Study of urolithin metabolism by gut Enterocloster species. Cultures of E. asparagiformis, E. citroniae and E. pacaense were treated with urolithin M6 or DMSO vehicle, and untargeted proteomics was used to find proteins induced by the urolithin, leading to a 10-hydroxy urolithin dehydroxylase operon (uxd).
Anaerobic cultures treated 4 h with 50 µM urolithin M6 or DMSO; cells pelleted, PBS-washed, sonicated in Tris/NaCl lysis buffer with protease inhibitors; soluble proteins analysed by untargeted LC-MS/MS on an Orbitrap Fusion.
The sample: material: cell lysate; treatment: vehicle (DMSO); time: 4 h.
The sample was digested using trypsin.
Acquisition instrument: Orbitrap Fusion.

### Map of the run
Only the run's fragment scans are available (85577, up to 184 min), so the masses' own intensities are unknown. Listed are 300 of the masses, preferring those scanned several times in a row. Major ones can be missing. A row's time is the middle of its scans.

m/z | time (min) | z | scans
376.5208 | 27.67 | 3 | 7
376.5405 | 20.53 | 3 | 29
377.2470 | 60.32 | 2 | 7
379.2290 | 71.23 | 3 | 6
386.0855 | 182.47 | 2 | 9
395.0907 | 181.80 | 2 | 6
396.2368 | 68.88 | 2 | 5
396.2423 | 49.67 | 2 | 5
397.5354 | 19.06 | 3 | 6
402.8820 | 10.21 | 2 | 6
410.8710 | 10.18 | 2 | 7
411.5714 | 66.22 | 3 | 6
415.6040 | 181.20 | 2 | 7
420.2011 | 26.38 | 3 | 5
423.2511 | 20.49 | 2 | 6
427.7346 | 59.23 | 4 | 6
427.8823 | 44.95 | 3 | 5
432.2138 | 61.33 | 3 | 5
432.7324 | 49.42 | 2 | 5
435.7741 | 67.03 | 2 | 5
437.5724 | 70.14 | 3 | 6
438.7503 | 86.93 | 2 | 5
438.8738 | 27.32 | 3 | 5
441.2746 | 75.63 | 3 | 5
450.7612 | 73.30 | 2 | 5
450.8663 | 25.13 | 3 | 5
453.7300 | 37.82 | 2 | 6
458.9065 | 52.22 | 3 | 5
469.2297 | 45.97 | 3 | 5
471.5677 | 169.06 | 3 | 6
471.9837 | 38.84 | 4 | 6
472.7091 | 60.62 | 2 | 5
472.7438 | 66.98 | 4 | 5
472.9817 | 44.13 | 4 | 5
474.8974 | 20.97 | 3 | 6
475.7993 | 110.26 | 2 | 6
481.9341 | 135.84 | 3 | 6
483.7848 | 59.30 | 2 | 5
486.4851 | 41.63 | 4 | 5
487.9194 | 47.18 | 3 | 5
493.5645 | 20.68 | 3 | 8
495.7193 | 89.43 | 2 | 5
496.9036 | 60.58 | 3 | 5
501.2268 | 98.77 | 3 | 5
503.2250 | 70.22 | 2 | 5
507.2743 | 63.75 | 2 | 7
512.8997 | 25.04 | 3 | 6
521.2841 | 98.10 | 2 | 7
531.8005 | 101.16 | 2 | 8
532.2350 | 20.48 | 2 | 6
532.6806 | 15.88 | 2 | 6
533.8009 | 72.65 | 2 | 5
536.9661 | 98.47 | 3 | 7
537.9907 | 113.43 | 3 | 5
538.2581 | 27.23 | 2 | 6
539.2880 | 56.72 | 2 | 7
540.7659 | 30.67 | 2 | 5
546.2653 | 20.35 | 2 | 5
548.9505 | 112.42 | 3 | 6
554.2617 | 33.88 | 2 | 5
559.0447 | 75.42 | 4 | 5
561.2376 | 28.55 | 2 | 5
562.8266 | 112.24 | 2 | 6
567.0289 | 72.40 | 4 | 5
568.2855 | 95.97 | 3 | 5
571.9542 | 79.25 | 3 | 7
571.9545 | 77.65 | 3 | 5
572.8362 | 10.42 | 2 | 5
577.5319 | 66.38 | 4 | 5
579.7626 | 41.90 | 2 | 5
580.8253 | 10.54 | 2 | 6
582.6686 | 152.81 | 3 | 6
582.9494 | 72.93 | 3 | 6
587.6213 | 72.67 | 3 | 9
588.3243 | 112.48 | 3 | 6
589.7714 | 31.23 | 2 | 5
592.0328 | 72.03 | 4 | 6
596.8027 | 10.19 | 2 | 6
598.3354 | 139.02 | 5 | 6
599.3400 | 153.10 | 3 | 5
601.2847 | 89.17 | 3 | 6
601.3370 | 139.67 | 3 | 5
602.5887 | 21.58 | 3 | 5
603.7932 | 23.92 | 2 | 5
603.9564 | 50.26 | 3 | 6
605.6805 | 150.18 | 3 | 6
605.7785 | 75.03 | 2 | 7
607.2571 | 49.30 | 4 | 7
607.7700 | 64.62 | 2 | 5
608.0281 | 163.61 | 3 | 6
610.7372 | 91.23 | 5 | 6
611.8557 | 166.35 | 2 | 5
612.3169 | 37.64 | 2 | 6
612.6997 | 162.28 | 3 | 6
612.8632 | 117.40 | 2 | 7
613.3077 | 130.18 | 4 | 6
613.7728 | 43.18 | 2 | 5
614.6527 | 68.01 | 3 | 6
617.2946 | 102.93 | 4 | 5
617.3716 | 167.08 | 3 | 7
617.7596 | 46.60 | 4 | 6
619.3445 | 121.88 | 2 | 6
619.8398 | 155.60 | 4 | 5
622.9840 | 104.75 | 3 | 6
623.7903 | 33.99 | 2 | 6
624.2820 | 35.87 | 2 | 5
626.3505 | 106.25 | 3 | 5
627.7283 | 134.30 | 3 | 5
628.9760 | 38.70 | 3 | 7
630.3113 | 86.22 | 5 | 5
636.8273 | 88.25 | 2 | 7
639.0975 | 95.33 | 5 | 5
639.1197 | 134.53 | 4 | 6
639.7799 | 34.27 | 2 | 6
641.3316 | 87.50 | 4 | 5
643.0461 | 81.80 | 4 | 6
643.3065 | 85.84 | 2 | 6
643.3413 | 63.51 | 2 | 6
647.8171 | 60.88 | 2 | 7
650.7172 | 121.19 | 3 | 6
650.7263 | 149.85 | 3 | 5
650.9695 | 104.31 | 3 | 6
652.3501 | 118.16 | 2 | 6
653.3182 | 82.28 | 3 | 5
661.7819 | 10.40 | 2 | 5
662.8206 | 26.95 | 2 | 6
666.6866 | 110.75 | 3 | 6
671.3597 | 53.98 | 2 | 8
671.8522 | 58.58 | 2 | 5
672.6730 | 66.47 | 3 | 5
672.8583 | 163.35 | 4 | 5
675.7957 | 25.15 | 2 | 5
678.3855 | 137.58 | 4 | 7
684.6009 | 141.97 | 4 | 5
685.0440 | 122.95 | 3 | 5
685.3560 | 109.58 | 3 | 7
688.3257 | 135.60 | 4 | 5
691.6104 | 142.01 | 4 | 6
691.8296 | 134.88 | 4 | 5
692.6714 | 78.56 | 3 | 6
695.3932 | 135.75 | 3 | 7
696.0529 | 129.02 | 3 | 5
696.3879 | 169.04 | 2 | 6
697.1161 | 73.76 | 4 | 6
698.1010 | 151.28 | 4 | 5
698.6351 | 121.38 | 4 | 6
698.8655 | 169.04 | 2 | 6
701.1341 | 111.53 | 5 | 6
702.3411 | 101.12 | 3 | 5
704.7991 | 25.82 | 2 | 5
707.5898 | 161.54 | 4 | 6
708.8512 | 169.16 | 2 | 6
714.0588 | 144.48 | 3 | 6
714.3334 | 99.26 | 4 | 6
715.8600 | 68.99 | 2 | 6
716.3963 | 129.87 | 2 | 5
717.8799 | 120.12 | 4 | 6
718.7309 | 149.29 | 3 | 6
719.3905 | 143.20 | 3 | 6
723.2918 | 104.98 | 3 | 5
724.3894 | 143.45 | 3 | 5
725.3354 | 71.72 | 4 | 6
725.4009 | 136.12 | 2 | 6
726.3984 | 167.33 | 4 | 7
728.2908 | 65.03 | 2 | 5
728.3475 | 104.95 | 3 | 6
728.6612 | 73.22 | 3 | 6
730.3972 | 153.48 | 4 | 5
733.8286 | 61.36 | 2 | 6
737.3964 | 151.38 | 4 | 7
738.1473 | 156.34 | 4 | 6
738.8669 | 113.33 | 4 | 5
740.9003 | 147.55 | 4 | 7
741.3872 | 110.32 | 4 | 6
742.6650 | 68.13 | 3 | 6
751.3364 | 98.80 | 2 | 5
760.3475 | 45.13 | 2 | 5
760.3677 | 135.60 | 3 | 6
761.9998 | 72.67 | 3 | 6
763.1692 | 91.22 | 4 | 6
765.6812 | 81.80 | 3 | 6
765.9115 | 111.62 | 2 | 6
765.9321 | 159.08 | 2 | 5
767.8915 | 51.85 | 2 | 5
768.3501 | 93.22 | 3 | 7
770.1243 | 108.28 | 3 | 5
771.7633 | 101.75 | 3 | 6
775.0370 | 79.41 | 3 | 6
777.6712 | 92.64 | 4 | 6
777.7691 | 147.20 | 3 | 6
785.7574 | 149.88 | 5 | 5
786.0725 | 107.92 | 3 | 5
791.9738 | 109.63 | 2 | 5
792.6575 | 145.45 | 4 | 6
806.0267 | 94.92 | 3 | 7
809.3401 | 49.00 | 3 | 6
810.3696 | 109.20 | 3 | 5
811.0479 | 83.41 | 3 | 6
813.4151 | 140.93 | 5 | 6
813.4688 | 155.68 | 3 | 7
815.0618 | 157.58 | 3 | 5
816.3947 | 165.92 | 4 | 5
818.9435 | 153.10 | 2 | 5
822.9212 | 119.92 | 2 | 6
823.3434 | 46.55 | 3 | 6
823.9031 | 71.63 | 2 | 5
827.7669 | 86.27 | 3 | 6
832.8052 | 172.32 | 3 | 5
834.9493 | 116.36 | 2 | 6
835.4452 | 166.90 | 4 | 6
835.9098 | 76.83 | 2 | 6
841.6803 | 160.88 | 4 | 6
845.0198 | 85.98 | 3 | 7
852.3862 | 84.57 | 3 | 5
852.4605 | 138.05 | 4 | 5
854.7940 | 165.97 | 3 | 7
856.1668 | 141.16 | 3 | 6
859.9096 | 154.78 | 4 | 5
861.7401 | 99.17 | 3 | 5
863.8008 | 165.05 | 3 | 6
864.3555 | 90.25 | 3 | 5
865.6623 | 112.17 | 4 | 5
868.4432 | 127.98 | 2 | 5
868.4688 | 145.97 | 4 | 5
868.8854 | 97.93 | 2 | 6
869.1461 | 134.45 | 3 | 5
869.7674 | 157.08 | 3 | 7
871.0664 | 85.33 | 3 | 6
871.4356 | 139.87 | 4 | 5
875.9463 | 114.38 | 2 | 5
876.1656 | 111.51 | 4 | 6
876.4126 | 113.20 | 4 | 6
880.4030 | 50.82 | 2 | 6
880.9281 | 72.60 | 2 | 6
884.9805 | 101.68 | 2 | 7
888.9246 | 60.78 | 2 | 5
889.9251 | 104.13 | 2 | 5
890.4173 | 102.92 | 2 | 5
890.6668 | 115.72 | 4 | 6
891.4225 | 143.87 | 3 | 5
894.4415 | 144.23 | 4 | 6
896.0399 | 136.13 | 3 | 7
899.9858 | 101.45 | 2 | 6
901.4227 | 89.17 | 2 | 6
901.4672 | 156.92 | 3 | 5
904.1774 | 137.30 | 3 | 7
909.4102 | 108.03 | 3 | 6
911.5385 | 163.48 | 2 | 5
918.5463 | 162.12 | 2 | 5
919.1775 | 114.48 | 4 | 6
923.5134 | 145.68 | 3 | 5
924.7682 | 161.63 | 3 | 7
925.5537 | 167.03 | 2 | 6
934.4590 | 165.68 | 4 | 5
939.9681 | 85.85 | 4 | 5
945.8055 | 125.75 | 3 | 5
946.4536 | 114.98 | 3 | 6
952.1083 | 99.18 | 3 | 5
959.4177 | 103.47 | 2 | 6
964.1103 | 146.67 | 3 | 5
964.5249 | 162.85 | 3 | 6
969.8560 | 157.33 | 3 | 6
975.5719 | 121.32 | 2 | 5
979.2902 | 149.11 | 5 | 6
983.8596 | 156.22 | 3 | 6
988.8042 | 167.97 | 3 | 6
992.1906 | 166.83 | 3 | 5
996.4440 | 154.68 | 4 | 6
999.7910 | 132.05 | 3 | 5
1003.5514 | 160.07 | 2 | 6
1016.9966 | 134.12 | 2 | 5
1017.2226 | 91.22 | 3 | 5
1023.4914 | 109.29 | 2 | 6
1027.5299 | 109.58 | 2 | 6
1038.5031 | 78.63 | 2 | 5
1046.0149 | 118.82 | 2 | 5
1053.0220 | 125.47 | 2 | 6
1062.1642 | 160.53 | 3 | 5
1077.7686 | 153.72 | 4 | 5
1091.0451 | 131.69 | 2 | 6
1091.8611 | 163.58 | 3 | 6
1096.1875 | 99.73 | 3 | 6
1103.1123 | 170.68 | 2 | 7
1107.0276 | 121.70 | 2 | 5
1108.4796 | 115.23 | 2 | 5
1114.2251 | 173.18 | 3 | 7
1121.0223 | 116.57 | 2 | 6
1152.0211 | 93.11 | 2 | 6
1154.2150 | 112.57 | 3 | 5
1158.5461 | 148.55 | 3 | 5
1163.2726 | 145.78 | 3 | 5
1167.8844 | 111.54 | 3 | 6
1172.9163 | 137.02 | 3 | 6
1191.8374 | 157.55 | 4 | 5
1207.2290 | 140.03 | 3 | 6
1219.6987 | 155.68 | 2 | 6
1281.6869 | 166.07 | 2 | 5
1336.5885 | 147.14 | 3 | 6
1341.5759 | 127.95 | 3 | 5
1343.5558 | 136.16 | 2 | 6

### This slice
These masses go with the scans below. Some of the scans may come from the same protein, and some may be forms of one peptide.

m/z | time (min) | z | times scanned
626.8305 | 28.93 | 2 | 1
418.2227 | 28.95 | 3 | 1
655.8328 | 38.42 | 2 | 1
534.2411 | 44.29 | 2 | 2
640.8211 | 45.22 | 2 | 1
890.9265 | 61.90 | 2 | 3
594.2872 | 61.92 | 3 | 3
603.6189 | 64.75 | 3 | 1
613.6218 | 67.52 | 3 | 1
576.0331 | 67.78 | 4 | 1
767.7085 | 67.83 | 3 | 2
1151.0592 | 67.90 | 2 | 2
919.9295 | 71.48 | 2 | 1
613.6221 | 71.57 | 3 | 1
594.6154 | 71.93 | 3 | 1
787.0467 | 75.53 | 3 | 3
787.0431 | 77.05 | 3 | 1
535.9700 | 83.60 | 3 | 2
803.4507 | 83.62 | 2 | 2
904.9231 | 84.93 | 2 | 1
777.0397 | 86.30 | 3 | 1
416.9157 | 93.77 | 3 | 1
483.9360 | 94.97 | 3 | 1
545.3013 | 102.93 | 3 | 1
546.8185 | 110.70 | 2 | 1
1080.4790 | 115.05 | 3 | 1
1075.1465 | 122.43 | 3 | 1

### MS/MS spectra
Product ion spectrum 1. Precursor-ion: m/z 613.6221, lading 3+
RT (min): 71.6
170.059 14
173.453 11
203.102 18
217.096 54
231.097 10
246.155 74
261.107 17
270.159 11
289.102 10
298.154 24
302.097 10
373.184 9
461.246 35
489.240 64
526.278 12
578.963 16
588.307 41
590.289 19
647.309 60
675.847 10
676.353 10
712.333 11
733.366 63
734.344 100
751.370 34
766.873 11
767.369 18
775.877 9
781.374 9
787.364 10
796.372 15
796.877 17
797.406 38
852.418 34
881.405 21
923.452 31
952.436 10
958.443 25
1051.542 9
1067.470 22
Proposed sequence: TEQNLK(+58.01)DAFSGESQAR 55% / something else 45%
From: Rubrerythrin (ABID13_001890, A0A3E2VDS5, Enterocloster citroniae), if the peptide is right
Annotation: 734.34 = y7, 246.16 = y2, 647.31 = y6, 461.25 = y4, 958.44 = b8, 1067.47 = y10, 881.41 = y8, 590.29 = y5, 203.10 = a2, 796.88 = y14-NH3++ M+1, 796.37 = y14-NH3++, 231.10 = b2, 952.44 = y9

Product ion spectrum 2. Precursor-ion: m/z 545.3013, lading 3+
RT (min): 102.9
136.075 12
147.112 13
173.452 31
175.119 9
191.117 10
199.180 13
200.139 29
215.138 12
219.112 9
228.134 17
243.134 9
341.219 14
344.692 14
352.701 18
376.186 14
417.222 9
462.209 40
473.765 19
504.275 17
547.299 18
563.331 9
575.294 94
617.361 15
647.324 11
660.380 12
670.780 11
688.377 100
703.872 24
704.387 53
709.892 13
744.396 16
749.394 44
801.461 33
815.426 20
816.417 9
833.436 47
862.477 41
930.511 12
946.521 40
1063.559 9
Proposed sequence: (+27.99)-RYNLLLESLKNDK 80% / something else 20%
From: a variant or close relative of Rubrerythrin (ABID13_001890, A0A3E2VDS5, Enterocloster citroniae), if the peptide is right
Annotation: 688.38 = b5, 575.29 = b4, 704.39 = y6, 833.44 = y7, 462.21 = b3, 946.52 = y8, 801.46 = b6, 200.14 = int. NL-CO, 815.43 = y7-H2O, 473.77 = y8++, 547.30 = a4, 352.70 = y6++, 504.28 = y4, 228.13 = int. NL, 744.40 = b12++, 617.36 = y5, 341.22 = int. NLL, 376.19 = y3, 344.69 = b5++, 147.11 = y1, 136.08 = Imm-Y, 215.14 = int. LE-CO, 930.51 = b7, 660.38 = a5, 816.42 = y7-NH3, 417.22 = y7++, 243.13 = int. LE

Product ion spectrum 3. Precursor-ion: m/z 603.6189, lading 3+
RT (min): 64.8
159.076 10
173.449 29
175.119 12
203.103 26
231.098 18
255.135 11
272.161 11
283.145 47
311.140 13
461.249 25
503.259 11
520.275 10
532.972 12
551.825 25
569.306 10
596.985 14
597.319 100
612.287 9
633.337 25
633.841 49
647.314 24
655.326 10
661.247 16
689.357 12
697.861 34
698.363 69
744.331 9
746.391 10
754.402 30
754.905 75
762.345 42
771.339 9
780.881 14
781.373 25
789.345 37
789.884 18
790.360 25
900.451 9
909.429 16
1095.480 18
Proposed sequence: TEQNLKDAFS(+27.99)GESQAR 90%
From: Rubrerythrin (ABID13_001890, A0A3E2VDS5, Enterocloster citroniae)
Annotation: 762.35 = y7, 203.10 = a2, 461.25 = y4, 781.37 = y14-NH3++, 647.31 = y6, 789.88 = y14++, 231.10 = b2, 1095.48 = y10, 909.43 = y8, 780.88 = y14-H2O++, 175.12 = y1, 612.29 = y11++, 744.33 = y7-H2O, 900.45 = b8

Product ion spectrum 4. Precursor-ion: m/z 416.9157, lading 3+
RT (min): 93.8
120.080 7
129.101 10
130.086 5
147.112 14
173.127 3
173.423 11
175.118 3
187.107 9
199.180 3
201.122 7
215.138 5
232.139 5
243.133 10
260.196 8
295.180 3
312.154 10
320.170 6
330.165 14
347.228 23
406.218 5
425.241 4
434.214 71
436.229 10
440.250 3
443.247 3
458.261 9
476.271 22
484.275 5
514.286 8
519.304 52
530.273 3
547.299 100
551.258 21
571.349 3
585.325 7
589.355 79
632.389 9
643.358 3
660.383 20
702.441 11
Proposed sequence: RYNLLLESLK 99%
From: a variant or close relative of Rubrerythrin (ABID13_001890, A0A3E2VDS5, Enterocloster citroniae)
Annotation: 547.30 = b4, 589.36 = y5, 434.21 = b3, 519.30 = a4, 347.23 = y3, 476.27 = y4, 660.38 = b5, 147.11 = y1, 330.17 = int. LES, 702.44 = y6, 243.13 = int. LE, 312.15 = int. LES-H2O, 129.10 = y1-H2O, 458.26 = y4-H2O, 632.39 = a5, 260.20 = y2, 201.12 = int. SL, 320.17 = b2, 130.09 = y1-NH3, 215.14 = int. LE-CO, 406.22 = a3, 295.18 = y5++, 571.35 = y5-H2O, 173.13 = int. SL-CO, 443.25 = b7-NH3++, 530.27 = b4-NH3, 643.36 = b5-NH3

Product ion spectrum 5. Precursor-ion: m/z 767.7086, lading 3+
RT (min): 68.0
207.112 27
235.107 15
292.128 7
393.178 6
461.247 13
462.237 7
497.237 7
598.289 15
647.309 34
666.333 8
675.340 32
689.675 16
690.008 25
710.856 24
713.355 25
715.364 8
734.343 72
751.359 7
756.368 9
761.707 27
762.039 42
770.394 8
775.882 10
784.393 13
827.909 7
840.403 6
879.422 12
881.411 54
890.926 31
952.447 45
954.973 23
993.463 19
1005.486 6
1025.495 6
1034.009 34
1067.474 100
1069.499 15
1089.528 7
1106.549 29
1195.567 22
Proposed sequence: YAGTKTEQNLKDAFSGESQAR 99%
From: Rubrerythrin (ABID13_001890, A0A3E2VDS5, Enterocloster citroniae)
Annotation: 1067.47 = y10, 734.34 = y7, 881.41 = y8, 952.45 = y9, 762.04 = precursor-NH3+++, 1034.01 = y19++, 647.31 = y6, 675.34 = b12++, 890.93 = y16++, 1106.55 = b10, 207.11 = a2, 761.71 = precursor-H2O+++, 713.36 = y20+++, 690.01 = y19+++ M+1, 710.86 = b13++, 954.97 = y17++, 1195.57 = y11, 993.46 = b9, 689.68 = y19+++, 598.29 = y11++, 235.11 = b2, 461.25 = y4, 784.39 = b14++, 879.42 = b8, 775.88 = y14++, 666.33 = b12-H2O++, 462.24 = int. KDAF, 827.91 = b15++, 497.24 = b9++, 292.13 = b3, 751.36 = b7, 1089.53 = b10-NH3, 840.40 = y15++, 393.18 = b4, 1025.50 = y19-NH3++

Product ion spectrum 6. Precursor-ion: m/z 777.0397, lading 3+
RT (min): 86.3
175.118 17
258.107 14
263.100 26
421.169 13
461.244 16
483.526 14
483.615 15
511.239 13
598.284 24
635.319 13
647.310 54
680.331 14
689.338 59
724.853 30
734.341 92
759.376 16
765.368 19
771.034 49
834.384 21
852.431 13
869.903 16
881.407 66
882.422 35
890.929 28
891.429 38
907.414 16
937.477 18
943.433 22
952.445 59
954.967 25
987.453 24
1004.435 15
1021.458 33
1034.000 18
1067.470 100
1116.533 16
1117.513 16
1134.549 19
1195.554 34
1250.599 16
Relative to scan 5, this peptide measures about 27.99 Da heavier. The peaks in common include that scan's y8, y9, y10, y11, y11++, y16++, y17++ and y19++. Shifted by that mass, divided by the ion's charge: that scan's b2 to 263.10, b4 to 421.17, b8 to 907.41, b9 to 1021.46, b9++ to 511.24.
Proposed sequence: (+27.99)-YAGTKTEQNLKDAFSGESQAR 70% / something else 30%
From: Rubrerythrin (ABID13_001890, A0A3E2VDS5, Enterocloster citroniae), if the peptide is right
Annotation: 1067.47 = y10, 734.34 = y7, 881.41 = y8, 952.45 = y9, 689.34 = b12++, 647.31 = y6, 771.03 = precursor-H2O+++, 891.43 = y16++ M+1, 882.42 = y16-NH3++, 1195.55 = y11, 1021.46 = b9, 724.85 = b13++, 890.93 = y16++, 263.10 = b2, 954.97 = y17++, 598.28 = y11++, 1134.55 = b10, 1034.00 = y19++, 175.12 = y1, 461.24 = y4, 1117.51 = b10-NH3, 907.41 = b8, 1116.53 = b10-H2O, 1004.44 = b9-NH3, 680.33 = b12-H2O++, 258.11 = int. EQ, 421.17 = b4, 511.24 = b9++

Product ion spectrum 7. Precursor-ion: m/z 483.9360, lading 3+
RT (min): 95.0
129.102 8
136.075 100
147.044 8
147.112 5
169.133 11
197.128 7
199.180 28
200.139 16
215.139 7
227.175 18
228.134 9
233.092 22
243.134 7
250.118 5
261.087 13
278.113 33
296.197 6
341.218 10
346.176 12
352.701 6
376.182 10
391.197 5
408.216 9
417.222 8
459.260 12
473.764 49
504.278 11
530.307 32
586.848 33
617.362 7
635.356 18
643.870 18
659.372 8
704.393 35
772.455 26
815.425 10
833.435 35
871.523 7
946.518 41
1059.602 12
Proposed sequence: YNLLLESLKNDK 99%
From: a variant or close relative of Rubrerythrin (ABID13_001890, A0A3E2VDS5, Enterocloster citroniae)
Annotation: 136.08 = Imm-Y, 473.76 = y8++, 946.52 = b8, 833.44 = b7, 704.39 = y6, 586.85 = y10++, 278.11 = b2, 530.31 = y9++, 199.18 = int. LL-CO, 227.18 = int. LL, 635.36 = y11-NH3++, 643.87 = y11++, 200.14 = int. NL-CO, 261.09 = b2-NH3, 1059.60 = y9, 504.28 = b4, 376.18 = y3, 341.22 = int. NLL, 815.43 = b7-H2O, 408.22 = y7-H2O++, 228.13 = int. NL, 417.22 = y7++, 129.10 = y1-H2O, 215.14 = int. LE-CO, 617.36 = b5, 243.13 = int. LE, 352.70 = y6++, 250.12 = a2, 391.20 = b3, 147.11 = y1

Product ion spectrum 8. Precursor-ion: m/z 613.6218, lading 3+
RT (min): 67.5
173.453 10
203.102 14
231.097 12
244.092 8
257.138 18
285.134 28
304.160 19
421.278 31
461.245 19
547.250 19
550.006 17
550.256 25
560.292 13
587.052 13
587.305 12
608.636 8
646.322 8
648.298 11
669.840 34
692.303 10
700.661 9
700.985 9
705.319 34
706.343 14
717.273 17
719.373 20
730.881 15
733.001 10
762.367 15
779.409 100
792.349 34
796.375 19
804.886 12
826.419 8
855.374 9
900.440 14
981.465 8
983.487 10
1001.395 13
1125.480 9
Proposed sequence: no confident match

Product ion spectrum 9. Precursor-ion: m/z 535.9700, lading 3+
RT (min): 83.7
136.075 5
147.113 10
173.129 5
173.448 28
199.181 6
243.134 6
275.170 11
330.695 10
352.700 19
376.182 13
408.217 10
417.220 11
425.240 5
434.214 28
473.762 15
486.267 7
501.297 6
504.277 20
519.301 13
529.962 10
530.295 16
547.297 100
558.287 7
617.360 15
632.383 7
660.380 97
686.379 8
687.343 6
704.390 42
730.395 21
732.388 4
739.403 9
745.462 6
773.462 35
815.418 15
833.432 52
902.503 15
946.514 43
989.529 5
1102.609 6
Against scan 7, this peptide measures about 156.10 Da heavier. Shared peaks include that scan's y1, y3, y6, y6++, y7++ and y8++. Shifted by that mass: that scan's b2 to 434.21 (b3 here), b3 to 547.30 (b4 here), b4 to 660.38 (b5 here), b5 to 773.46 (b6 here), b7 to 989.53 (b8 here).
Proposed sequence: RYNLLLESLKNDK 99%
From: a variant or close relative of Rubrerythrin (ABID13_001890, A0A3E2VDS5, Enterocloster citroniae)
Annotation: 547.30 = b4, 660.38 = b5, 833.43 = y7, 946.51 = y8, 704.39 = y6, 773.46 = b6, 434.21 = b3, 730.40 = b12++, 504.28 = y4, 352.70 = y6++, 530.30 = precursor-NH3+++, 902.50 = b7, 473.76 = y8++, 617.36 = y5, 815.42 = y7-H2O, 376.18 = y3, 519.30 = a4, 417.22 = y7++, 330.70 = b5++, 408.22 = y7-H2O++, 147.11 = y1, 529.96 = precursor-H2O+++, 686.38 = y6-H2O, 632.38 = a5, 486.27 = y4-H2O, 243.13 = int. LE, 1102.61 = b9, 136.08 = Imm-Y, 989.53 = b8

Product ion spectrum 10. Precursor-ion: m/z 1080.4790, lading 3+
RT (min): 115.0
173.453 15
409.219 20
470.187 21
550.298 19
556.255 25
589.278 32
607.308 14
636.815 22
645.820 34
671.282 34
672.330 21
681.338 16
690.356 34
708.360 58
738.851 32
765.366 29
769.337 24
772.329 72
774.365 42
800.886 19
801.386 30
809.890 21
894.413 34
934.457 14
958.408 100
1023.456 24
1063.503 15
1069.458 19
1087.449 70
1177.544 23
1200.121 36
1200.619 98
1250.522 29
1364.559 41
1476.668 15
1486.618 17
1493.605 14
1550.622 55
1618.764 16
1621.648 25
Proposed sequence: ELHGIGTPEENLADAAAGENYEWTDM(+15.99)YAR 98%
From: a variant or close relative of Rubrerythrin (ABID13_001890, A0A3E2VDS5, Enterocloster citroniae)
Annotation: 958.41 = y7, 772.33 = y6, 1087.45 = y8, 708.36 = b7, 1550.62 = y12, 774.37 = b15++, 1364.56 = y10, 690.36 = b7-H2O, 671.28 = y5, 645.82 = b12++, 894.41 = y7-CH4SO, 738.85 = b14++, 589.28 = b11++, 801.39 = b16-H2O++ M+1, 1250.52 = y9, 765.37 = b15-H2O++, 1621.65 = y13, 556.26 = y4, 1023.46 = y8-CH4SO, 1177.54 = b11, 636.82 = b12-H2O++, 672.33 = b13-H2O++, 470.19 = int. PEEN, 809.89 = b16++, 409.22 = y3, 800.89 = b16-H2O++, 550.30 = b5, 1486.62 = y12-CH4SO, 1618.76 = b16, 681.34 = b13++, 1063.50 = b10, 1493.61 = y11, 934.46 = b9

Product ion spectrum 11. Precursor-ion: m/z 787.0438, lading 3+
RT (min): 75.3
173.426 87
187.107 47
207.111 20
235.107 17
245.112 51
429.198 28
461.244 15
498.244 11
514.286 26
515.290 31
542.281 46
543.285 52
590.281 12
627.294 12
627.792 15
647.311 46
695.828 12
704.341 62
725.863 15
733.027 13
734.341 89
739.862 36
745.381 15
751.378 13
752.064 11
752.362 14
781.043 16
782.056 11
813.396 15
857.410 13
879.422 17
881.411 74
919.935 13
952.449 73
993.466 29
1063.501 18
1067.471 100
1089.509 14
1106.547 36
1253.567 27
Relative to scan 5, this peptide measures about 58.01 Da heavier. Recurring here: that scan's b9, b10, y4, y6, y7, y8, y9 and y10. Moved by the same mass, divided by the ion's charge: that scan's b12++ to 704.34, b13++ to 739.86, b14++ to 813.40, y11 to 1253.57, y11++ to 627.29.
Proposed sequence: YAGTKTEQNLK(+58.01)DAFSGESQAR 75% / something else 25%
From: Rubrerythrin (ABID13_001890, A0A3E2VDS5, Enterocloster citroniae), if the peptide is right
Annotation: 1067.47 = y10, 734.34 = y7, 881.41 = y8, 952.45 = y9, 704.34 = b12++, 647.31 = y6, 1106.55 = b10, 739.86 = b13++, 993.47 = b9, 1253.57 = y11, 207.11 = a2, 879.42 = b8, 235.11 = b2, 781.04 = precursor-H2O+++, 813.40 = b14++, 461.24 = y4, 627.79 = y11++ M+1, 1089.51 = b10-NH3, 919.94 = y16++, 627.29 = y11++, 590.28 = y5, 695.83 = b12-NH3++

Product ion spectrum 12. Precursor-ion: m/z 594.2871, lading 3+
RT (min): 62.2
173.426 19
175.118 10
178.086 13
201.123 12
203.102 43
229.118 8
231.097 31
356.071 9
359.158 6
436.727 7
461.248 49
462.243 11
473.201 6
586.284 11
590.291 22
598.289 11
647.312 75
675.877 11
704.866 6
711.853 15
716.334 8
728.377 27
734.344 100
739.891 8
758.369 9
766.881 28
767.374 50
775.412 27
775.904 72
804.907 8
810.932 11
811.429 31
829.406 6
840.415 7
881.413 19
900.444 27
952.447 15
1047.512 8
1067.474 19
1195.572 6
Against scan 3, the neutral mass is about 28.00 Da lighter. The peaks in common include that scan's b2, b8, y1, y4 and y6. Shifted by that mass, divided by the ion's charge: scan 3's y7 to 734.34, y10 to 1067.47, y11++ to 598.29.
Proposed sequence: TEQNLKDAFSGESQAR 99%
From: Rubrerythrin (ABID13_001890, A0A3E2VDS5, Enterocloster citroniae)
Annotation: 734.34 = y7, 647.31 = y6, 767.37 = y14-NH3++, 461.25 = y4, 203.10 = a2, 231.10 = b2, 766.88 = y14-H2O++, 900.44 = b8, 590.29 = y5, 1067.47 = y10, 881.41 = y8, 711.85 = y13++, 952.45 = y9, 598.29 = y11++, 586.28 = b5, 175.12 = y1, 716.33 = y7-H2O, 1047.51 = b9, 829.41 = b7, 1195.57 = y11, 359.16 = b3, 473.20 = b4

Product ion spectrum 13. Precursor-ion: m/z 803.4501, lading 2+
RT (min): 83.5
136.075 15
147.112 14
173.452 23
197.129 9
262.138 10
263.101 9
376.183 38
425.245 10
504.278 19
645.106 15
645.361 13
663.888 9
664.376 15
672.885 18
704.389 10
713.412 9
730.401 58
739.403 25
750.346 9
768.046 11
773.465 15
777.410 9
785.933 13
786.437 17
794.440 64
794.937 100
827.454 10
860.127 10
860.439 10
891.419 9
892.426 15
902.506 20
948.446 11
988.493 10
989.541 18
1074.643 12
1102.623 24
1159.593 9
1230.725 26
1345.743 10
Same neutral mass as scan 9, in a different charge state and at about the same time. The peaks in common include that scan's b7, b8, b9, b12++, y1, y3, y4 and y6.
Proposed sequence: RYNLLLESLKNDK 99%
From: a variant or close relative of Rubrerythrin (ABID13_001890, A0A3E2VDS5, Enterocloster citroniae)
Annotation: 794.94 = precursor-NH3++, 794.44 = precursor-H2O++, 730.40 = b12++, 376.18 = y3, 1230.73 = b10, 1102.62 = b9, 902.51 = b7, 504.28 = y4, 989.54 = b8, 672.89 = b11++, 136.08 = Imm-Y, 664.38 = b11-NH3++, 773.47 = b6, 147.11 = y1, 262.14 = y2, 704.39 = y6, 663.89 = b11-H2O++

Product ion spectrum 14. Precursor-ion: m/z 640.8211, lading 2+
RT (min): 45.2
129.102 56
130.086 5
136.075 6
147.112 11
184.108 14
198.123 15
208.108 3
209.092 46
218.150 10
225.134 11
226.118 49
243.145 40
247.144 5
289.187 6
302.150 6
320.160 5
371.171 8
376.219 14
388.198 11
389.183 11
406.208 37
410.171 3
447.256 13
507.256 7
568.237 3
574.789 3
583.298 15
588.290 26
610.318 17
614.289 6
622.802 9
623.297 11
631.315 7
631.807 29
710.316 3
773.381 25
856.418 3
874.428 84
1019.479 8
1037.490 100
Proposed sequence: NKYTYYASAAK with an M+1 precursor 99%
From: Rubrerythrin (ABID13_001890, A0A3E2VDS5, Enterocloster citroniae)
Annotation: 1037.49 = y9, 874.43 = y8, 129.10 = y1-H2O, 226.12 = b2-NH3, 243.15 = b2, 406.21 = b3, 631.81 = precursor-NH3++, 773.38 = y7, 610.32 = y6, 583.30 = y10++, 376.22 = y4, 447.26 = y5, 389.18 = b3-NH3, 147.11 = y1, 388.20 = b3-H2O, 225.13 = b2-H2O, 218.15 = y2, 1019.48 = y9-H2O, 631.32 = precursor-H2O++, 507.26 = b4, 289.19 = y3, 136.08 = Imm-Y, 130.09 = y1-NH3, 856.42 = y8-H2O, 574.79 = y10-NH3++

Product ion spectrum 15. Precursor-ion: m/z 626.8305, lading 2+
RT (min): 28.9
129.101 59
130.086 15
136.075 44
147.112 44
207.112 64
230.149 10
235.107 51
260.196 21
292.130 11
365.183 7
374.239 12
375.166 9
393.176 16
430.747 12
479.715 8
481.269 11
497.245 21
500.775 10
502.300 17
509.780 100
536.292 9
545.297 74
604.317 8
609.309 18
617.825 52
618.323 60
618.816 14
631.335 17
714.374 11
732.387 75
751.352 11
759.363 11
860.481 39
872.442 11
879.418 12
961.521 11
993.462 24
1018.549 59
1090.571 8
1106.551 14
Relative to scan 5, this peptide measures about 1048.46 Da lighter. Shared peaks include scan 5's b2, b3, b4, b7, b8, b9 and b10. Moved by the same mass, divided by the ion's charge: scan 5's y11 to 147.11 (y1 here), y17++ to 430.75 (y7++ here), y19++ to 509.78 (y9++ here).
Proposed sequence: YAGTKTEQNLK 99%
From: Rubrerythrin (ABID13_001890, A0A3E2VDS5, Enterocloster citroniae)
Annotation: 509.78 = y9++, 732.39 = y6, 545.30 = y10++, 207.11 = a2, 618.32 = precursor-NH3++, 1018.55 = y9, 129.10 = y1-H2O, 617.83 = precursor-H2O++, 235.11 = b2, 136.08 = Imm-Y, 147.11 = y1, 860.48 = y7, 993.46 = b9, 260.20 = y2, 631.34 = y5, 502.30 = y4, 393.18 = b4, 130.09 = y1-NH3, 1106.55 = b10, 374.24 = y3, 430.75 = y7++, 879.42 = b8, 751.35 = b7, 714.37 = y6-H2O, 961.52 = y8, 481.27 = y8++, 292.13 = b3, 500.78 = y9-H2O++, 230.15 = int. TK, 536.29 = y10-H2O++, 375.17 = b4-H2O, 365.18 = a4

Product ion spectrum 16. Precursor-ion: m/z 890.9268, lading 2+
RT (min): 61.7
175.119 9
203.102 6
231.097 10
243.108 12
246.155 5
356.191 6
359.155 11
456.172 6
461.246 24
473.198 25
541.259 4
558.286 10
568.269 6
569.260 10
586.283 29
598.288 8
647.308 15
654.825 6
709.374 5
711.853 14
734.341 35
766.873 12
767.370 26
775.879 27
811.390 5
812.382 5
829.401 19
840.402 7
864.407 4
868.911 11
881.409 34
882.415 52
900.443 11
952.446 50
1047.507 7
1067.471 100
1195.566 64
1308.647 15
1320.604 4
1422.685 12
The same neutral mass as scan 12, at another charge and at about the same time. The peaks in common include that scan's y6, y7, y8, y9, y10, y11, y11++ and y13++.
Proposed sequence: TEQNLKDAFSGESQAR 99%
From: Rubrerythrin (ABID13_001890, A0A3E2VDS5, Enterocloster citroniae)
Annotation: 1067.47 = y10, 1195.57 = y11, 882.42 = precursor-NH3++, 952.45 = y9, 734.34 = y7, 881.41 = y8, 586.28 = b5, 775.88 = y14++, 767.37 = y14-NH3++, 473.20 = b4, 461.25 = y4, 829.40 = b7, 647.31 = y6, 1308.65 = y12, 711.85 = y13++, 766.87 = y14-H2O++, 1422.69 = y13, 243.11 = int. QN, 900.44 = b8, 359.16 = b3, 231.10 = b2, 558.29 = a5, 569.26 = b5-NH3, 175.12 = y1, 598.29 = y11++, 1047.51 = b9, 840.40 = y15++, 568.27 = b5-H2O, 456.17 = b4-NH3, 203.10 = a2, 654.83 = y12++, 356.19 = int. QNL, 246.16 = y2, 812.38 = b7-NH3, 811.39 = b7-H2O, 1320.60 = b12

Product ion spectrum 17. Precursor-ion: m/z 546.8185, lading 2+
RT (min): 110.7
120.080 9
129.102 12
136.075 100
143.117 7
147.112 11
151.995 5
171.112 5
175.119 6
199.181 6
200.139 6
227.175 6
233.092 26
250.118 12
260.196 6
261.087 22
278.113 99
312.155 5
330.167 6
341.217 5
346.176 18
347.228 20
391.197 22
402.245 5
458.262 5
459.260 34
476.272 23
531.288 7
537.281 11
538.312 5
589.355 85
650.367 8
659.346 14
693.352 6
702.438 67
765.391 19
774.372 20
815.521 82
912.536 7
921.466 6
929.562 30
Relative to scan 4, this peptide measures about 156.10 Da lighter. The peaks in common include scan 4's y1, y2, y3, y4, y5 and y6. Shifted by that mass: scan 4's b3 to 278.11 (b2 here), b4 to 391.20 (b3 here).
Proposed sequence: YNLLLESLK 99%
From: a variant or close relative of Rubrerythrin (ABID13_001890, A0A3E2VDS5, Enterocloster citroniae)
Annotation: 136.08 = Imm-Y, 278.11 = b2, 589.36 = y5, 815.52 = y7, 702.44 = y6, 929.56 = y8, 476.27 = y4, 391.20 = b3, 261.09 = b2-NH3, 347.23 = y3, 129.10 = y1-H2O, 250.12 = a2, 147.11 = y1, 912.54 = y8-NH3, 260.20 = y2, 330.17 = int. LES, 199.18 = int. LL-CO, 227.18 = int. LL, 312.16 = int. LES-H2O, 341.22 = int. NLL, 458.26 = y4-H2O

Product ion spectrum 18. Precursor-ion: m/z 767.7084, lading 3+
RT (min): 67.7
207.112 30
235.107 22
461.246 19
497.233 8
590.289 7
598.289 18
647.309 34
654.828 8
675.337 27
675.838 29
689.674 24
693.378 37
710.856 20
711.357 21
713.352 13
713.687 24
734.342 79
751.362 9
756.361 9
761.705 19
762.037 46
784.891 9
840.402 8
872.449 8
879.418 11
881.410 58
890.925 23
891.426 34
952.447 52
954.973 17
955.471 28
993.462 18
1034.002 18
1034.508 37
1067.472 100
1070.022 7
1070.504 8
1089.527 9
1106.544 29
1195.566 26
Same precursor as scan 5 and at about the same time. Recurring here: that scan's y11, y11++, y15++, y16++, y17++, y19++, y19+++ and y20+++.
Proposed sequence: YAGTKTEQNLKDAFSGESQAR 99%
From: Rubrerythrin (ABID13_001890, A0A3E2VDS5, Enterocloster citroniae)
Annotation: 1067.47 = y10, 734.34 = y7, 881.41 = y8, 952.45 = y9, 762.04 = precursor-NH3+++, 1034.51 = y19++ M+1, 891.43 = y16++ M+1, 647.31 = y6, 207.11 = a2, 1106.54 = b10, 675.84 = b12++ M+1, 955.47 = y17++ M+1, 675.34 = b12++, 1195.57 = y11, 689.67 = y19+++, 713.69 = y20+++ M+1, 890.93 = y16++, 235.11 = b2, 711.36 = b13++ M+1, 710.86 = b13++, 761.71 = precursor-H2O+++, 461.25 = y4, 993.46 = b9, 598.29 = y11++, 1034.00 = y19++, 954.97 = y17++, 713.35 = y20+++, 879.42 = b8, 751.36 = b7, 1089.53 = b10-NH3, 654.83 = y12++, 840.40 = y15++, 497.23 = b9++, 590.29 = y5

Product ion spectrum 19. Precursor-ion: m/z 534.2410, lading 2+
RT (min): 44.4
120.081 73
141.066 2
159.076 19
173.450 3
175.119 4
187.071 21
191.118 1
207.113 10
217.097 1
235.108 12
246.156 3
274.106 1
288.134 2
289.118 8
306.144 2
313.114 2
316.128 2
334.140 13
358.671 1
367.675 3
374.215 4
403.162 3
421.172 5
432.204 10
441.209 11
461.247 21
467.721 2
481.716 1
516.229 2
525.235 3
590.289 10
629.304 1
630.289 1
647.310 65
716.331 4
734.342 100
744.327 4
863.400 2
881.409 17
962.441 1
Compared with scan 16, the neutral mass is about 713.37 Da lighter. Recurring here: scan 16's y1, y2, y4, y6, y7 and y8. Moved by the same mass: scan 16's b8 to 187.07 (b2 here), b9 to 334.14 (b3 here).
Proposed sequence: DAFSGESQAR 99%
From: Rubrerythrin (ABID13_001890, A0A3E2VDS5, Enterocloster citroniae)
Annotation: 734.34 = y7, 120.08 = Imm-F, 647.31 = y6, 187.07 = b2, 461.25 = y4, 159.08 = a2, 881.41 = y8, 334.14 = b3, 235.11 = int. FS, 441.21 = y8++, 207.11 = int. FS-CO, 432.20 = y8-H2O++, 590.29 = y5, 421.17 = b4, 716.33 = y7-H2O, 175.12 = y1, 374.22 = y3, 525.24 = precursor-H2O++, 246.16 = y2, 403.16 = b4-H2O, 367.68 = y7++, 306.14 = a3, 863.40 = y8-H2O, 316.13 = b3-H2O, 467.72 = y9-H2O++, 217.10 = int. FS-H2O, 274.11 = int. SGE, 630.29 = y6-NH3, 358.67 = y7-H2O++, 629.30 = y6-H2O

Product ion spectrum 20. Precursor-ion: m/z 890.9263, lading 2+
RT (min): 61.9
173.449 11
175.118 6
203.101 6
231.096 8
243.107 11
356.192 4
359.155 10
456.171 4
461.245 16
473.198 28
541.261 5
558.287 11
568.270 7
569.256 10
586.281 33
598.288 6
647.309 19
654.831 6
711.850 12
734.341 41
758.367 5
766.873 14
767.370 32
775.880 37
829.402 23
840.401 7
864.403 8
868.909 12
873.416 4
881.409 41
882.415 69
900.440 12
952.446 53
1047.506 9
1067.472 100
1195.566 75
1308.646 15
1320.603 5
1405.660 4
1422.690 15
Same precursor as scan 16 and at about the same time. Shared peaks include that scan's y11, y11++, y12, y12++, y13, y13++, y14++ and y15++.
Proposed sequence: TEQNLKDAFSGESQAR 99%
From: Rubrerythrin (ABID13_001890, A0A3E2VDS5, Enterocloster citroniae)
Annotation: 1067.47 = y10, 1195.57 = y11, 882.42 = precursor-NH3++, 952.45 = y9, 734.34 = y7, 881.41 = y8, 775.88 = y14++, 586.28 = b5, 767.37 = y14-NH3++, 473.20 = b4, 829.40 = b7, 647.31 = y6, 461.25 = y4, 1308.65 = y12, 1422.69 = y13, 766.87 = y14-H2O++, 711.85 = y13++, 900.44 = b8, 558.29 = a5, 243.11 = int. QN, 569.26 = b5-NH3, 359.16 = b3, 1047.51 = b9, 231.10 = b2, 840.40 = y15++, 568.27 = b5-H2O, 175.12 = y1, 203.10 = a2, 598.29 = y11++, 654.83 = y12++, 1320.60 = b12, 1405.66 = y13-NH3, 456.17 = b4-NH3, 356.19 = int. QNL

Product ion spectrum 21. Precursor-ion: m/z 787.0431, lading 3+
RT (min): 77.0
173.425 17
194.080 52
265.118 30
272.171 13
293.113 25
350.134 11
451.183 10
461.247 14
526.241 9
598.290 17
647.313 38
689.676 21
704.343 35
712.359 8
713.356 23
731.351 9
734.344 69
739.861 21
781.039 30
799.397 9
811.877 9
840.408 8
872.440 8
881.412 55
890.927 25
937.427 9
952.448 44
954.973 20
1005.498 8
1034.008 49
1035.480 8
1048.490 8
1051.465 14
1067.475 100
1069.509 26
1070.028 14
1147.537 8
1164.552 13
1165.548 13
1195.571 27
Proposed sequence: unknown

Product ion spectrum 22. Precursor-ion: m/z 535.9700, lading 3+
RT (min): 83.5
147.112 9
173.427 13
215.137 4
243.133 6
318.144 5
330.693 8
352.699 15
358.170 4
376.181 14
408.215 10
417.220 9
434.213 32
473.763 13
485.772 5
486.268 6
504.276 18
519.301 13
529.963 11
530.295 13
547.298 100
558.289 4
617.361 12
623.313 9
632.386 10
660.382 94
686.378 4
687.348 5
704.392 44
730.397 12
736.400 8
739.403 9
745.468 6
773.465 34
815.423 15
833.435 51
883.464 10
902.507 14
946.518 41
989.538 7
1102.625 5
Same precursor as scan 9 and at about the same time. The peaks in common include scan 9's y4, y5, y6, y6++, y7, y7++, y8 and y8++.
Proposed sequence: RYNLLLESLKNDK 99%
From: a variant or close relative of Rubrerythrin (ABID13_001890, A0A3E2VDS5, Enterocloster citroniae)
Annotation: 547.30 = b4, 660.38 = b5, 833.44 = y7, 704.39 = y6, 946.52 = y8, 773.47 = b6, 434.21 = b3, 504.28 = y4, 352.70 = y6++, 815.42 = y7-H2O, 902.51 = b7, 376.18 = y3, 530.30 = precursor-H2O+++ M+1, 473.76 = y8++, 519.30 = a4, 730.40 = b12++, 617.36 = y5, 529.96 = precursor-H2O+++, 408.22 = y7-H2O++, 632.39 = a5, 147.11 = y1, 417.22 = y7++, 330.69 = b5++, 989.54 = b8, 486.27 = y4-H2O, 243.13 = int. LE, 745.47 = a6, 1102.63 = b9, 686.38 = y6-H2O, 215.14 = int. LE-CO, 358.17 = y3-H2O

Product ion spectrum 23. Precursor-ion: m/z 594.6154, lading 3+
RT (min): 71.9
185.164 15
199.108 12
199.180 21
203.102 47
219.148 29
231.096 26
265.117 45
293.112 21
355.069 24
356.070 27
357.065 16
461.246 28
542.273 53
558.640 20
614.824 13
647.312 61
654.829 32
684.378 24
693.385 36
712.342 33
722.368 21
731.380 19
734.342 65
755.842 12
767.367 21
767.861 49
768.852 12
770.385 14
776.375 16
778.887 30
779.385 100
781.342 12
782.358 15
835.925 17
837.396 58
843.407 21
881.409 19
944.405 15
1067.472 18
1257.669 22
Relative to scan 12, this peptide measures about 0.98 Da heavier. Shared peaks include scan 12's b2, y4, y6, y7, y8 and y10. Moved by the same mass, divided by the ion's charge: scan 12's y13++ to 712.34.
Proposed sequence: TEQN(+0.98)LKDAFSGESQAR 98%
From: Rubrerythrin (ABID13_001890, A0A3E2VDS5, Enterocloster citroniae)
Annotation: 734.34 = y7, 647.31 = y6, 767.86 = y14-NH3++, 203.10 = a2, 712.34 = y13++, 654.83 = y12++, 461.25 = y4, 231.10 = b2, 767.37 = y14-H2O++, 881.41 = y8, 1067.47 = y10, 776.38 = y14++

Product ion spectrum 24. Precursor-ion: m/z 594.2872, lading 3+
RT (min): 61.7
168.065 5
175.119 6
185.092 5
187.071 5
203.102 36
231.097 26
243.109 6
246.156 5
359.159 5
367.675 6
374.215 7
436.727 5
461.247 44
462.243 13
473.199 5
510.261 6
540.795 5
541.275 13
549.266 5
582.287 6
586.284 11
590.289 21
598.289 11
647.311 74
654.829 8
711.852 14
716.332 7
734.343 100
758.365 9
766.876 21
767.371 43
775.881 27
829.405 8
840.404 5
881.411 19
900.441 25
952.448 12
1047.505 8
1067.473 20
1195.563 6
Same precursor as scan 12 and at about the same time. Shared peaks include scan 12's y6, y7, y8, y9, y10, y11, y11++ and y13++.
Proposed sequence: TEQNLKDAFSGESQAR 99%
From: Rubrerythrin (ABID13_001890, A0A3E2VDS5, Enterocloster citroniae)
Annotation: 734.34 = y7, 647.31 = y6, 461.25 = y4, 767.37 = y14-NH3++, 203.10 = a2, 775.88 = y14++, 231.10 = b2, 900.44 = b8, 590.29 = y5, 766.88 = y14-H2O++, 1067.47 = y10, 881.41 = y8, 711.85 = y13++, 952.45 = y9, 598.29 = y11++, 586.28 = b5, 1047.51 = b9, 654.83 = y12++, 829.41 = b7, 374.22 = y3, 716.33 = y7-H2O, 175.12 = y1, 1195.56 = y11, 367.68 = y7++, 243.11 = int. QN, 187.07 = int. DA, 359.16 = b3, 473.20 = b4, 246.16 = y2, 840.40 = y15++

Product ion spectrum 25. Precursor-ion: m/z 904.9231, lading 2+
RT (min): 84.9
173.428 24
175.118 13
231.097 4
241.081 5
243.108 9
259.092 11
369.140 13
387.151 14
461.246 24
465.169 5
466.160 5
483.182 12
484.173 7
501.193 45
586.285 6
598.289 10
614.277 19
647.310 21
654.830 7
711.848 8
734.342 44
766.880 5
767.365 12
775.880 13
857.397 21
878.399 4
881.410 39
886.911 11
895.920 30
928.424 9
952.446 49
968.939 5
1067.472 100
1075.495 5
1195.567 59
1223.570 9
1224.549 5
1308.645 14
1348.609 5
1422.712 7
The same neutral mass as scan 3, at another charge, but 20 min later. A modification may sit on another residue here, which would move the fragments between the two sites. Shared peaks include scan 3's y1, y4 and y6.
Proposed sequence: (+27.99)-TEQNLKDAFSGESQAR 65% / T(+27.99)EQNLKDAFSGESQAR 20% / something else 15%
From: Rubrerythrin (ABID13_001890, A0A3E2VDS5, Enterocloster citroniae)
Annotation (first sequence): 1067.47 = y10, 1195.57 = y11, 952.45 = y9, 501.19 = b4, 734.34 = y7, 881.41 = y8, 895.92 = precursor-H2O++, 461.25 = y4, 647.31 = y6, 857.40 = b7, 614.28 = b5, 1308.65 = y12, 387.15 = b3, 775.88 = y14++, 175.12 = y1, 369.14 = b3-H2O, 483.18 = b4-H2O, 767.37 = y14-NH3++, 259.09 = b2, 598.29 = y11++, 243.11 = int. QN, 711.85 = y13++, 654.83 = y12++, 586.29 = a5, 241.08 = b2-H2O, 766.88 = y14-H2O++, 1075.50 = b9, 1348.61 = b12, 231.10 = a2

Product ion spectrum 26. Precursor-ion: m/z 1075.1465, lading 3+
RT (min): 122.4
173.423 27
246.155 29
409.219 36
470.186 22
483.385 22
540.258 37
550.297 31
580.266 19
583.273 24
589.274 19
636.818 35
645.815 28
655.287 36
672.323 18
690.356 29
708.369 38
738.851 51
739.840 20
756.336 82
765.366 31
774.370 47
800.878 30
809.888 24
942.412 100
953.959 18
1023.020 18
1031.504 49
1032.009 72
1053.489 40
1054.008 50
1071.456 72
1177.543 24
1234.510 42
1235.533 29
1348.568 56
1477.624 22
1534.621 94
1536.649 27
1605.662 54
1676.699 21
Compared with scan 10, the neutral mass is about 16.00 Da lighter. The peaks in common include that scan's b7, b11, b11++, b12++, b14++, b15++, b16++ and y3. Moved by the same mass: scan 10's y4 to 540.26, y5 to 655.29, y6 to 756.34, y7 to 942.41, y8 to 1071.46.
Proposed sequence: ELHGIGTPEENLADAAAGENYEWTDMYAR 99%
From: a variant or close relative of Rubrerythrin (ABID13_001890, A0A3E2VDS5, Enterocloster citroniae)
Annotation: 942.41 = y7, 1534.62 = y12, 756.34 = y6, 1071.46 = y8, 1348.57 = y10, 1605.66 = y13, 738.85 = b14++, 774.37 = b15++, 1234.51 = y9, 708.37 = b7, 540.26 = y4, 409.22 = y3, 655.29 = y5, 636.82 = b12-H2O++, 550.30 = b5, 765.37 = b15-H2O++, 800.88 = b16-H2O++, 690.36 = b7-H2O, 246.16 = y2, 645.82 = b12++, 809.89 = b16++, 1177.54 = b11, 583.27 = int. PEENL, 1477.62 = y11, 470.19 = int. PEEN, 1676.70 = y14, 589.27 = b11++, 580.27 = b11-H2O++, 672.32 = b13-H2O++

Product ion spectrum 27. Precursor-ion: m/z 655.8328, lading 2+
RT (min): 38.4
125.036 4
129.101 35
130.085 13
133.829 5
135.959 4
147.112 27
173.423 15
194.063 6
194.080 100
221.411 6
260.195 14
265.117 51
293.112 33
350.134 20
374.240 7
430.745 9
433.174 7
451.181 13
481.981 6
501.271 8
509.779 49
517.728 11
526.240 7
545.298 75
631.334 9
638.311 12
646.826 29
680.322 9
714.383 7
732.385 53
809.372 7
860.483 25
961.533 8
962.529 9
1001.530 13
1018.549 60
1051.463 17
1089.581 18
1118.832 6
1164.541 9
Proposed sequence: no confident match

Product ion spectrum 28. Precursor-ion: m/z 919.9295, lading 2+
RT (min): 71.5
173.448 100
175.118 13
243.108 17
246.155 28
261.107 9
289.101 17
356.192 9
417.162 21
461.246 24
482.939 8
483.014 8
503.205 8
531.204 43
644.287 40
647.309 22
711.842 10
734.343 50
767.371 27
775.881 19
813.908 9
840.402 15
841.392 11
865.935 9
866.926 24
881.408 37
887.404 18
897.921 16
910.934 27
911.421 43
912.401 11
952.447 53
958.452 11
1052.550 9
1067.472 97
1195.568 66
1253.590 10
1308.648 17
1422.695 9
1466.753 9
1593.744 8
Proposed sequence: no peptide assigned

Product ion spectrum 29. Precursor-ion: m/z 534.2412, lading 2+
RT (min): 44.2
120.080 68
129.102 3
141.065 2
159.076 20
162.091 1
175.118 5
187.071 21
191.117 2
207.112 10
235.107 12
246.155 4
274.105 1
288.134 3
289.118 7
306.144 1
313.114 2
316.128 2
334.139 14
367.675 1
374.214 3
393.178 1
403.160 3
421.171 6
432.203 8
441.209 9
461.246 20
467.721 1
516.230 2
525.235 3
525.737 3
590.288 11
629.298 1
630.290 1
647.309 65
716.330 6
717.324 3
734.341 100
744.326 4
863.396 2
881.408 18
Same precursor as scan 19 and at about the same time. Shared peaks include scan 19's y3, y4, y5, y6, y7, y7++, y8 and y8++.
Proposed sequence: DAFSGESQAR 99%
From: Rubrerythrin (ABID13_001890, A0A3E2VDS5, Enterocloster citroniae)
Annotation: 734.34 = y7, 120.08 = Imm-F, 647.31 = y6, 187.07 = b2, 461.25 = y4, 159.08 = a2, 881.41 = y8, 334.14 = b3, 235.11 = int. FS, 590.29 = y5, 207.11 = int. FS-CO, 441.21 = y8++, 432.20 = y8-H2O++, 421.17 = b4, 716.33 = y7-H2O, 175.12 = y1, 246.16 = y2, 374.21 = y3, 403.16 = b4-H2O, 525.74 = precursor-H2O++ M+1, 525.24 = precursor-H2O++, 316.13 = b3-H2O, 863.40 = y8-H2O, 274.11 = int. SGE, 367.68 = y7++, 306.14 = a3, 467.72 = y9-H2O++, 629.30 = y6-H2O, 393.18 = a4

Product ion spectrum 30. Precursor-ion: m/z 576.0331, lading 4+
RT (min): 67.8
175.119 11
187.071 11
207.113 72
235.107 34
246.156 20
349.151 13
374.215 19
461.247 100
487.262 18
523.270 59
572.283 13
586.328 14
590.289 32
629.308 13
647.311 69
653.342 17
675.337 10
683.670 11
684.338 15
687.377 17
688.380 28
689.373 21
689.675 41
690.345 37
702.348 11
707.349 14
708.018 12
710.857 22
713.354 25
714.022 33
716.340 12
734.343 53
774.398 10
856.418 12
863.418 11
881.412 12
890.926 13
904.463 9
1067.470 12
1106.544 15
Same neutral mass as scan 18, in a different charge state and at about the same time. The peaks in common include scan 18's y5, y6, y7, y8, y10, y16++, y19+++ and y20+++.
Proposed sequence: YAGTKTEQNLKDAFSGESQAR 99%
From: Rubrerythrin (ABID13_001890, A0A3E2VDS5, Enterocloster citroniae)
Annotation: 461.25 = y4, 207.11 = a2, 647.31 = y6, 734.34 = y7, 689.68 = y19+++, 235.11 = b2, 590.29 = y5, 713.35 = y20+++, 710.86 = b13++, 246.16 = y2, 374.22 = y3, 1106.54 = b10, 890.93 = y16++, 572.28 = y5-H2O, 856.42 = b16++, 1067.47 = y10, 881.41 = y8, 702.35 = b13-NH3++, 175.12 = y1, 187.07 = int. DA, 675.34 = b12++

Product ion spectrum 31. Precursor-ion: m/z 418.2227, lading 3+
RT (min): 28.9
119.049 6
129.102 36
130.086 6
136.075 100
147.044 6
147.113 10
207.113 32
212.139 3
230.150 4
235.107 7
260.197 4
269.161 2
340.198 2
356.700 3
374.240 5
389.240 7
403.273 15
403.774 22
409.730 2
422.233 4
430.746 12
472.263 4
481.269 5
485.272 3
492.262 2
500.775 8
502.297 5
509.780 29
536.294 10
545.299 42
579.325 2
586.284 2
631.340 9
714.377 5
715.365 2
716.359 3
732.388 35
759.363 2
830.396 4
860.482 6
The same neutral mass as scan 15, at another charge and at about the same time. The peaks in common include scan 15's y4, y5, y6, y7, y7++, y8++, y9++ and y10++.
Proposed sequence: YAGTKTEQNLK 99%
From: Rubrerythrin (ABID13_001890, A0A3E2VDS5, Enterocloster citroniae)
Annotation: 136.08 = Imm-Y, 545.30 = y10++, 129.10 = y1-H2O, 732.39 = y6, 207.11 = a2, 509.78 = y9++, 430.75 = y7++, 147.11 = y1, 536.29 = y10-H2O++, 631.34 = y5, 500.78 = y9-H2O++, 235.11 = b2, 130.09 = y1-NH3, 860.48 = y7, 481.27 = y8++, 502.30 = y4, 714.38 = y6-H2O, 374.24 = y3, 260.20 = y2, 230.15 = int. TK, 422.23 = y7-NH3++, 472.26 = y8-H2O++, 212.14 = int. TK-H2O, 485.27 = y4-NH3, 715.37 = y6-NH3

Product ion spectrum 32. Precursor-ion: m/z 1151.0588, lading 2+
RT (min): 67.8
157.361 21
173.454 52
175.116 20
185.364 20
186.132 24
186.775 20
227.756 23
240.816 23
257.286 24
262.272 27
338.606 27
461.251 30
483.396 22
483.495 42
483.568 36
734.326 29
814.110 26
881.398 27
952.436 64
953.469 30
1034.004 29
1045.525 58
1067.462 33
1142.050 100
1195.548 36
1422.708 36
The same neutral mass as scan 30, in a different charge state and at about the same time. Shared peaks include that scan's y1, y4, y8 and y10.
Proposed sequence: YAGTKTEQNLKDAFSGESQAR 90%
From: Rubrerythrin (ABID13_001890, A0A3E2VDS5, Enterocloster citroniae)
Annotation: 1142.05 = precursor-H2O++, 952.44 = y9, 1422.71 = y13, 1195.55 = y11, 1067.46 = y10, 461.25 = y4, 734.33 = b7-NH3, 1034.00 = y19++, 881.40 = y8, 175.12 = y1

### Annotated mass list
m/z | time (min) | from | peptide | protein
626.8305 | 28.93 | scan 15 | YAGTKTEQNLK | Rubrerythrin (A0A3E2VDS5)
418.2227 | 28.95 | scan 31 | YAGTKTEQNLK | Rubrerythrin (A0A3E2VDS5)
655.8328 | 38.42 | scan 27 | not assigned | -
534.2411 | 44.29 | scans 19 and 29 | DAFSGESQAR | Rubrerythrin (A0A3E2VDS5)
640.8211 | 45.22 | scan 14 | NKYTYYASAAK with an M+1 precursor | Rubrerythrin (A0A3E2VDS5)
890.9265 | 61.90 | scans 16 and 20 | TEQNLKDAFSGESQAR | Rubrerythrin (A0A3E2VDS5)
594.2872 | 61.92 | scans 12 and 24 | TEQNLKDAFSGESQAR | Rubrerythrin (A0A3E2VDS5)
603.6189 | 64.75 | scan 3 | TEQNLKDAFS(+27.99)GESQAR | Rubrerythrin (A0A3E2VDS5)
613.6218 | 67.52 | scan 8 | not assigned | -
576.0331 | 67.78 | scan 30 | YAGTKTEQNLKDAFSGESQAR | Rubrerythrin (A0A3E2VDS5)
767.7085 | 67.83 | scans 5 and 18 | YAGTKTEQNLKDAFSGESQAR | Rubrerythrin (A0A3E2VDS5)
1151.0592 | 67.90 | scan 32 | YAGTKTEQNLKDAFSGESQAR | Rubrerythrin (A0A3E2VDS5)
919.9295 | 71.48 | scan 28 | not assigned | -
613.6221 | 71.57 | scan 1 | TEQNLK(+58.01)DAFSGESQAR (uncertain) | Rubrerythrin (A0A3E2VDS5), if the peptide is right
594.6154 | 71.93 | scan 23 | TEQN(+0.98)LKDAFSGESQAR | Rubrerythrin (A0A3E2VDS5)
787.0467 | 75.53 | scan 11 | YAGTKTEQNLK(+58.01)DAFSGESQAR (uncertain) | Rubrerythrin (A0A3E2VDS5), if the peptide is right
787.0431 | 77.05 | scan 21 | not assigned | -
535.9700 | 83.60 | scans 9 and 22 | RYNLLLESLKNDK | a variant or close relative of Rubrerythrin (A0A3E2VDS5)
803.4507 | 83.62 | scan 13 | RYNLLLESLKNDK | a variant or close relative of Rubrerythrin (A0A3E2VDS5)
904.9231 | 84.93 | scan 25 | (+27.99)-TEQNLKDAFSGESQAR (site uncertain) | Rubrerythrin (A0A3E2VDS5)
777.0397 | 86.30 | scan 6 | (+27.99)-YAGTKTEQNLKDAFSGESQAR (uncertain) | Rubrerythrin (A0A3E2VDS5), if the peptide is right
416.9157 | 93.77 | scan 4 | RYNLLLESLK | a variant or close relative of Rubrerythrin (A0A3E2VDS5)
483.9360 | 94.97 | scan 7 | YNLLLESLKNDK | a variant or close relative of Rubrerythrin (A0A3E2VDS5)
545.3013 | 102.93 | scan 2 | (+27.99)-RYNLLLESLKNDK (uncertain) | a variant or close relative of Rubrerythrin (A0A3E2VDS5), if the peptide is right
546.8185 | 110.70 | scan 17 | YNLLLESLK | a variant or close relative of Rubrerythrin (A0A3E2VDS5)
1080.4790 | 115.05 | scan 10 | ELHGIGTPEENLADAAAGENYEWTDM(+15.99)YAR | a variant or close relative of Rubrerythrin (A0A3E2VDS5)
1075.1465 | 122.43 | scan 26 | ELHGIGTPEENLADAAAGENYEWTDMYAR | a variant or close relative of Rubrerythrin (A0A3E2VDS5)

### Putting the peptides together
- Scans 3, 4, 5, 7, 9, 10, 12, 13, 14, 15, 16, 17, 18, 19, 20, 22, 23, 24, 25, 26, 29, 30, 31 and 32: 10 peptides of Rubrerythrin (ABID13_001890, A0A3E2VDS5, Enterocloster citroniae) or of its close relatives. Scans 1, 2, 6 and 11 may belong here too.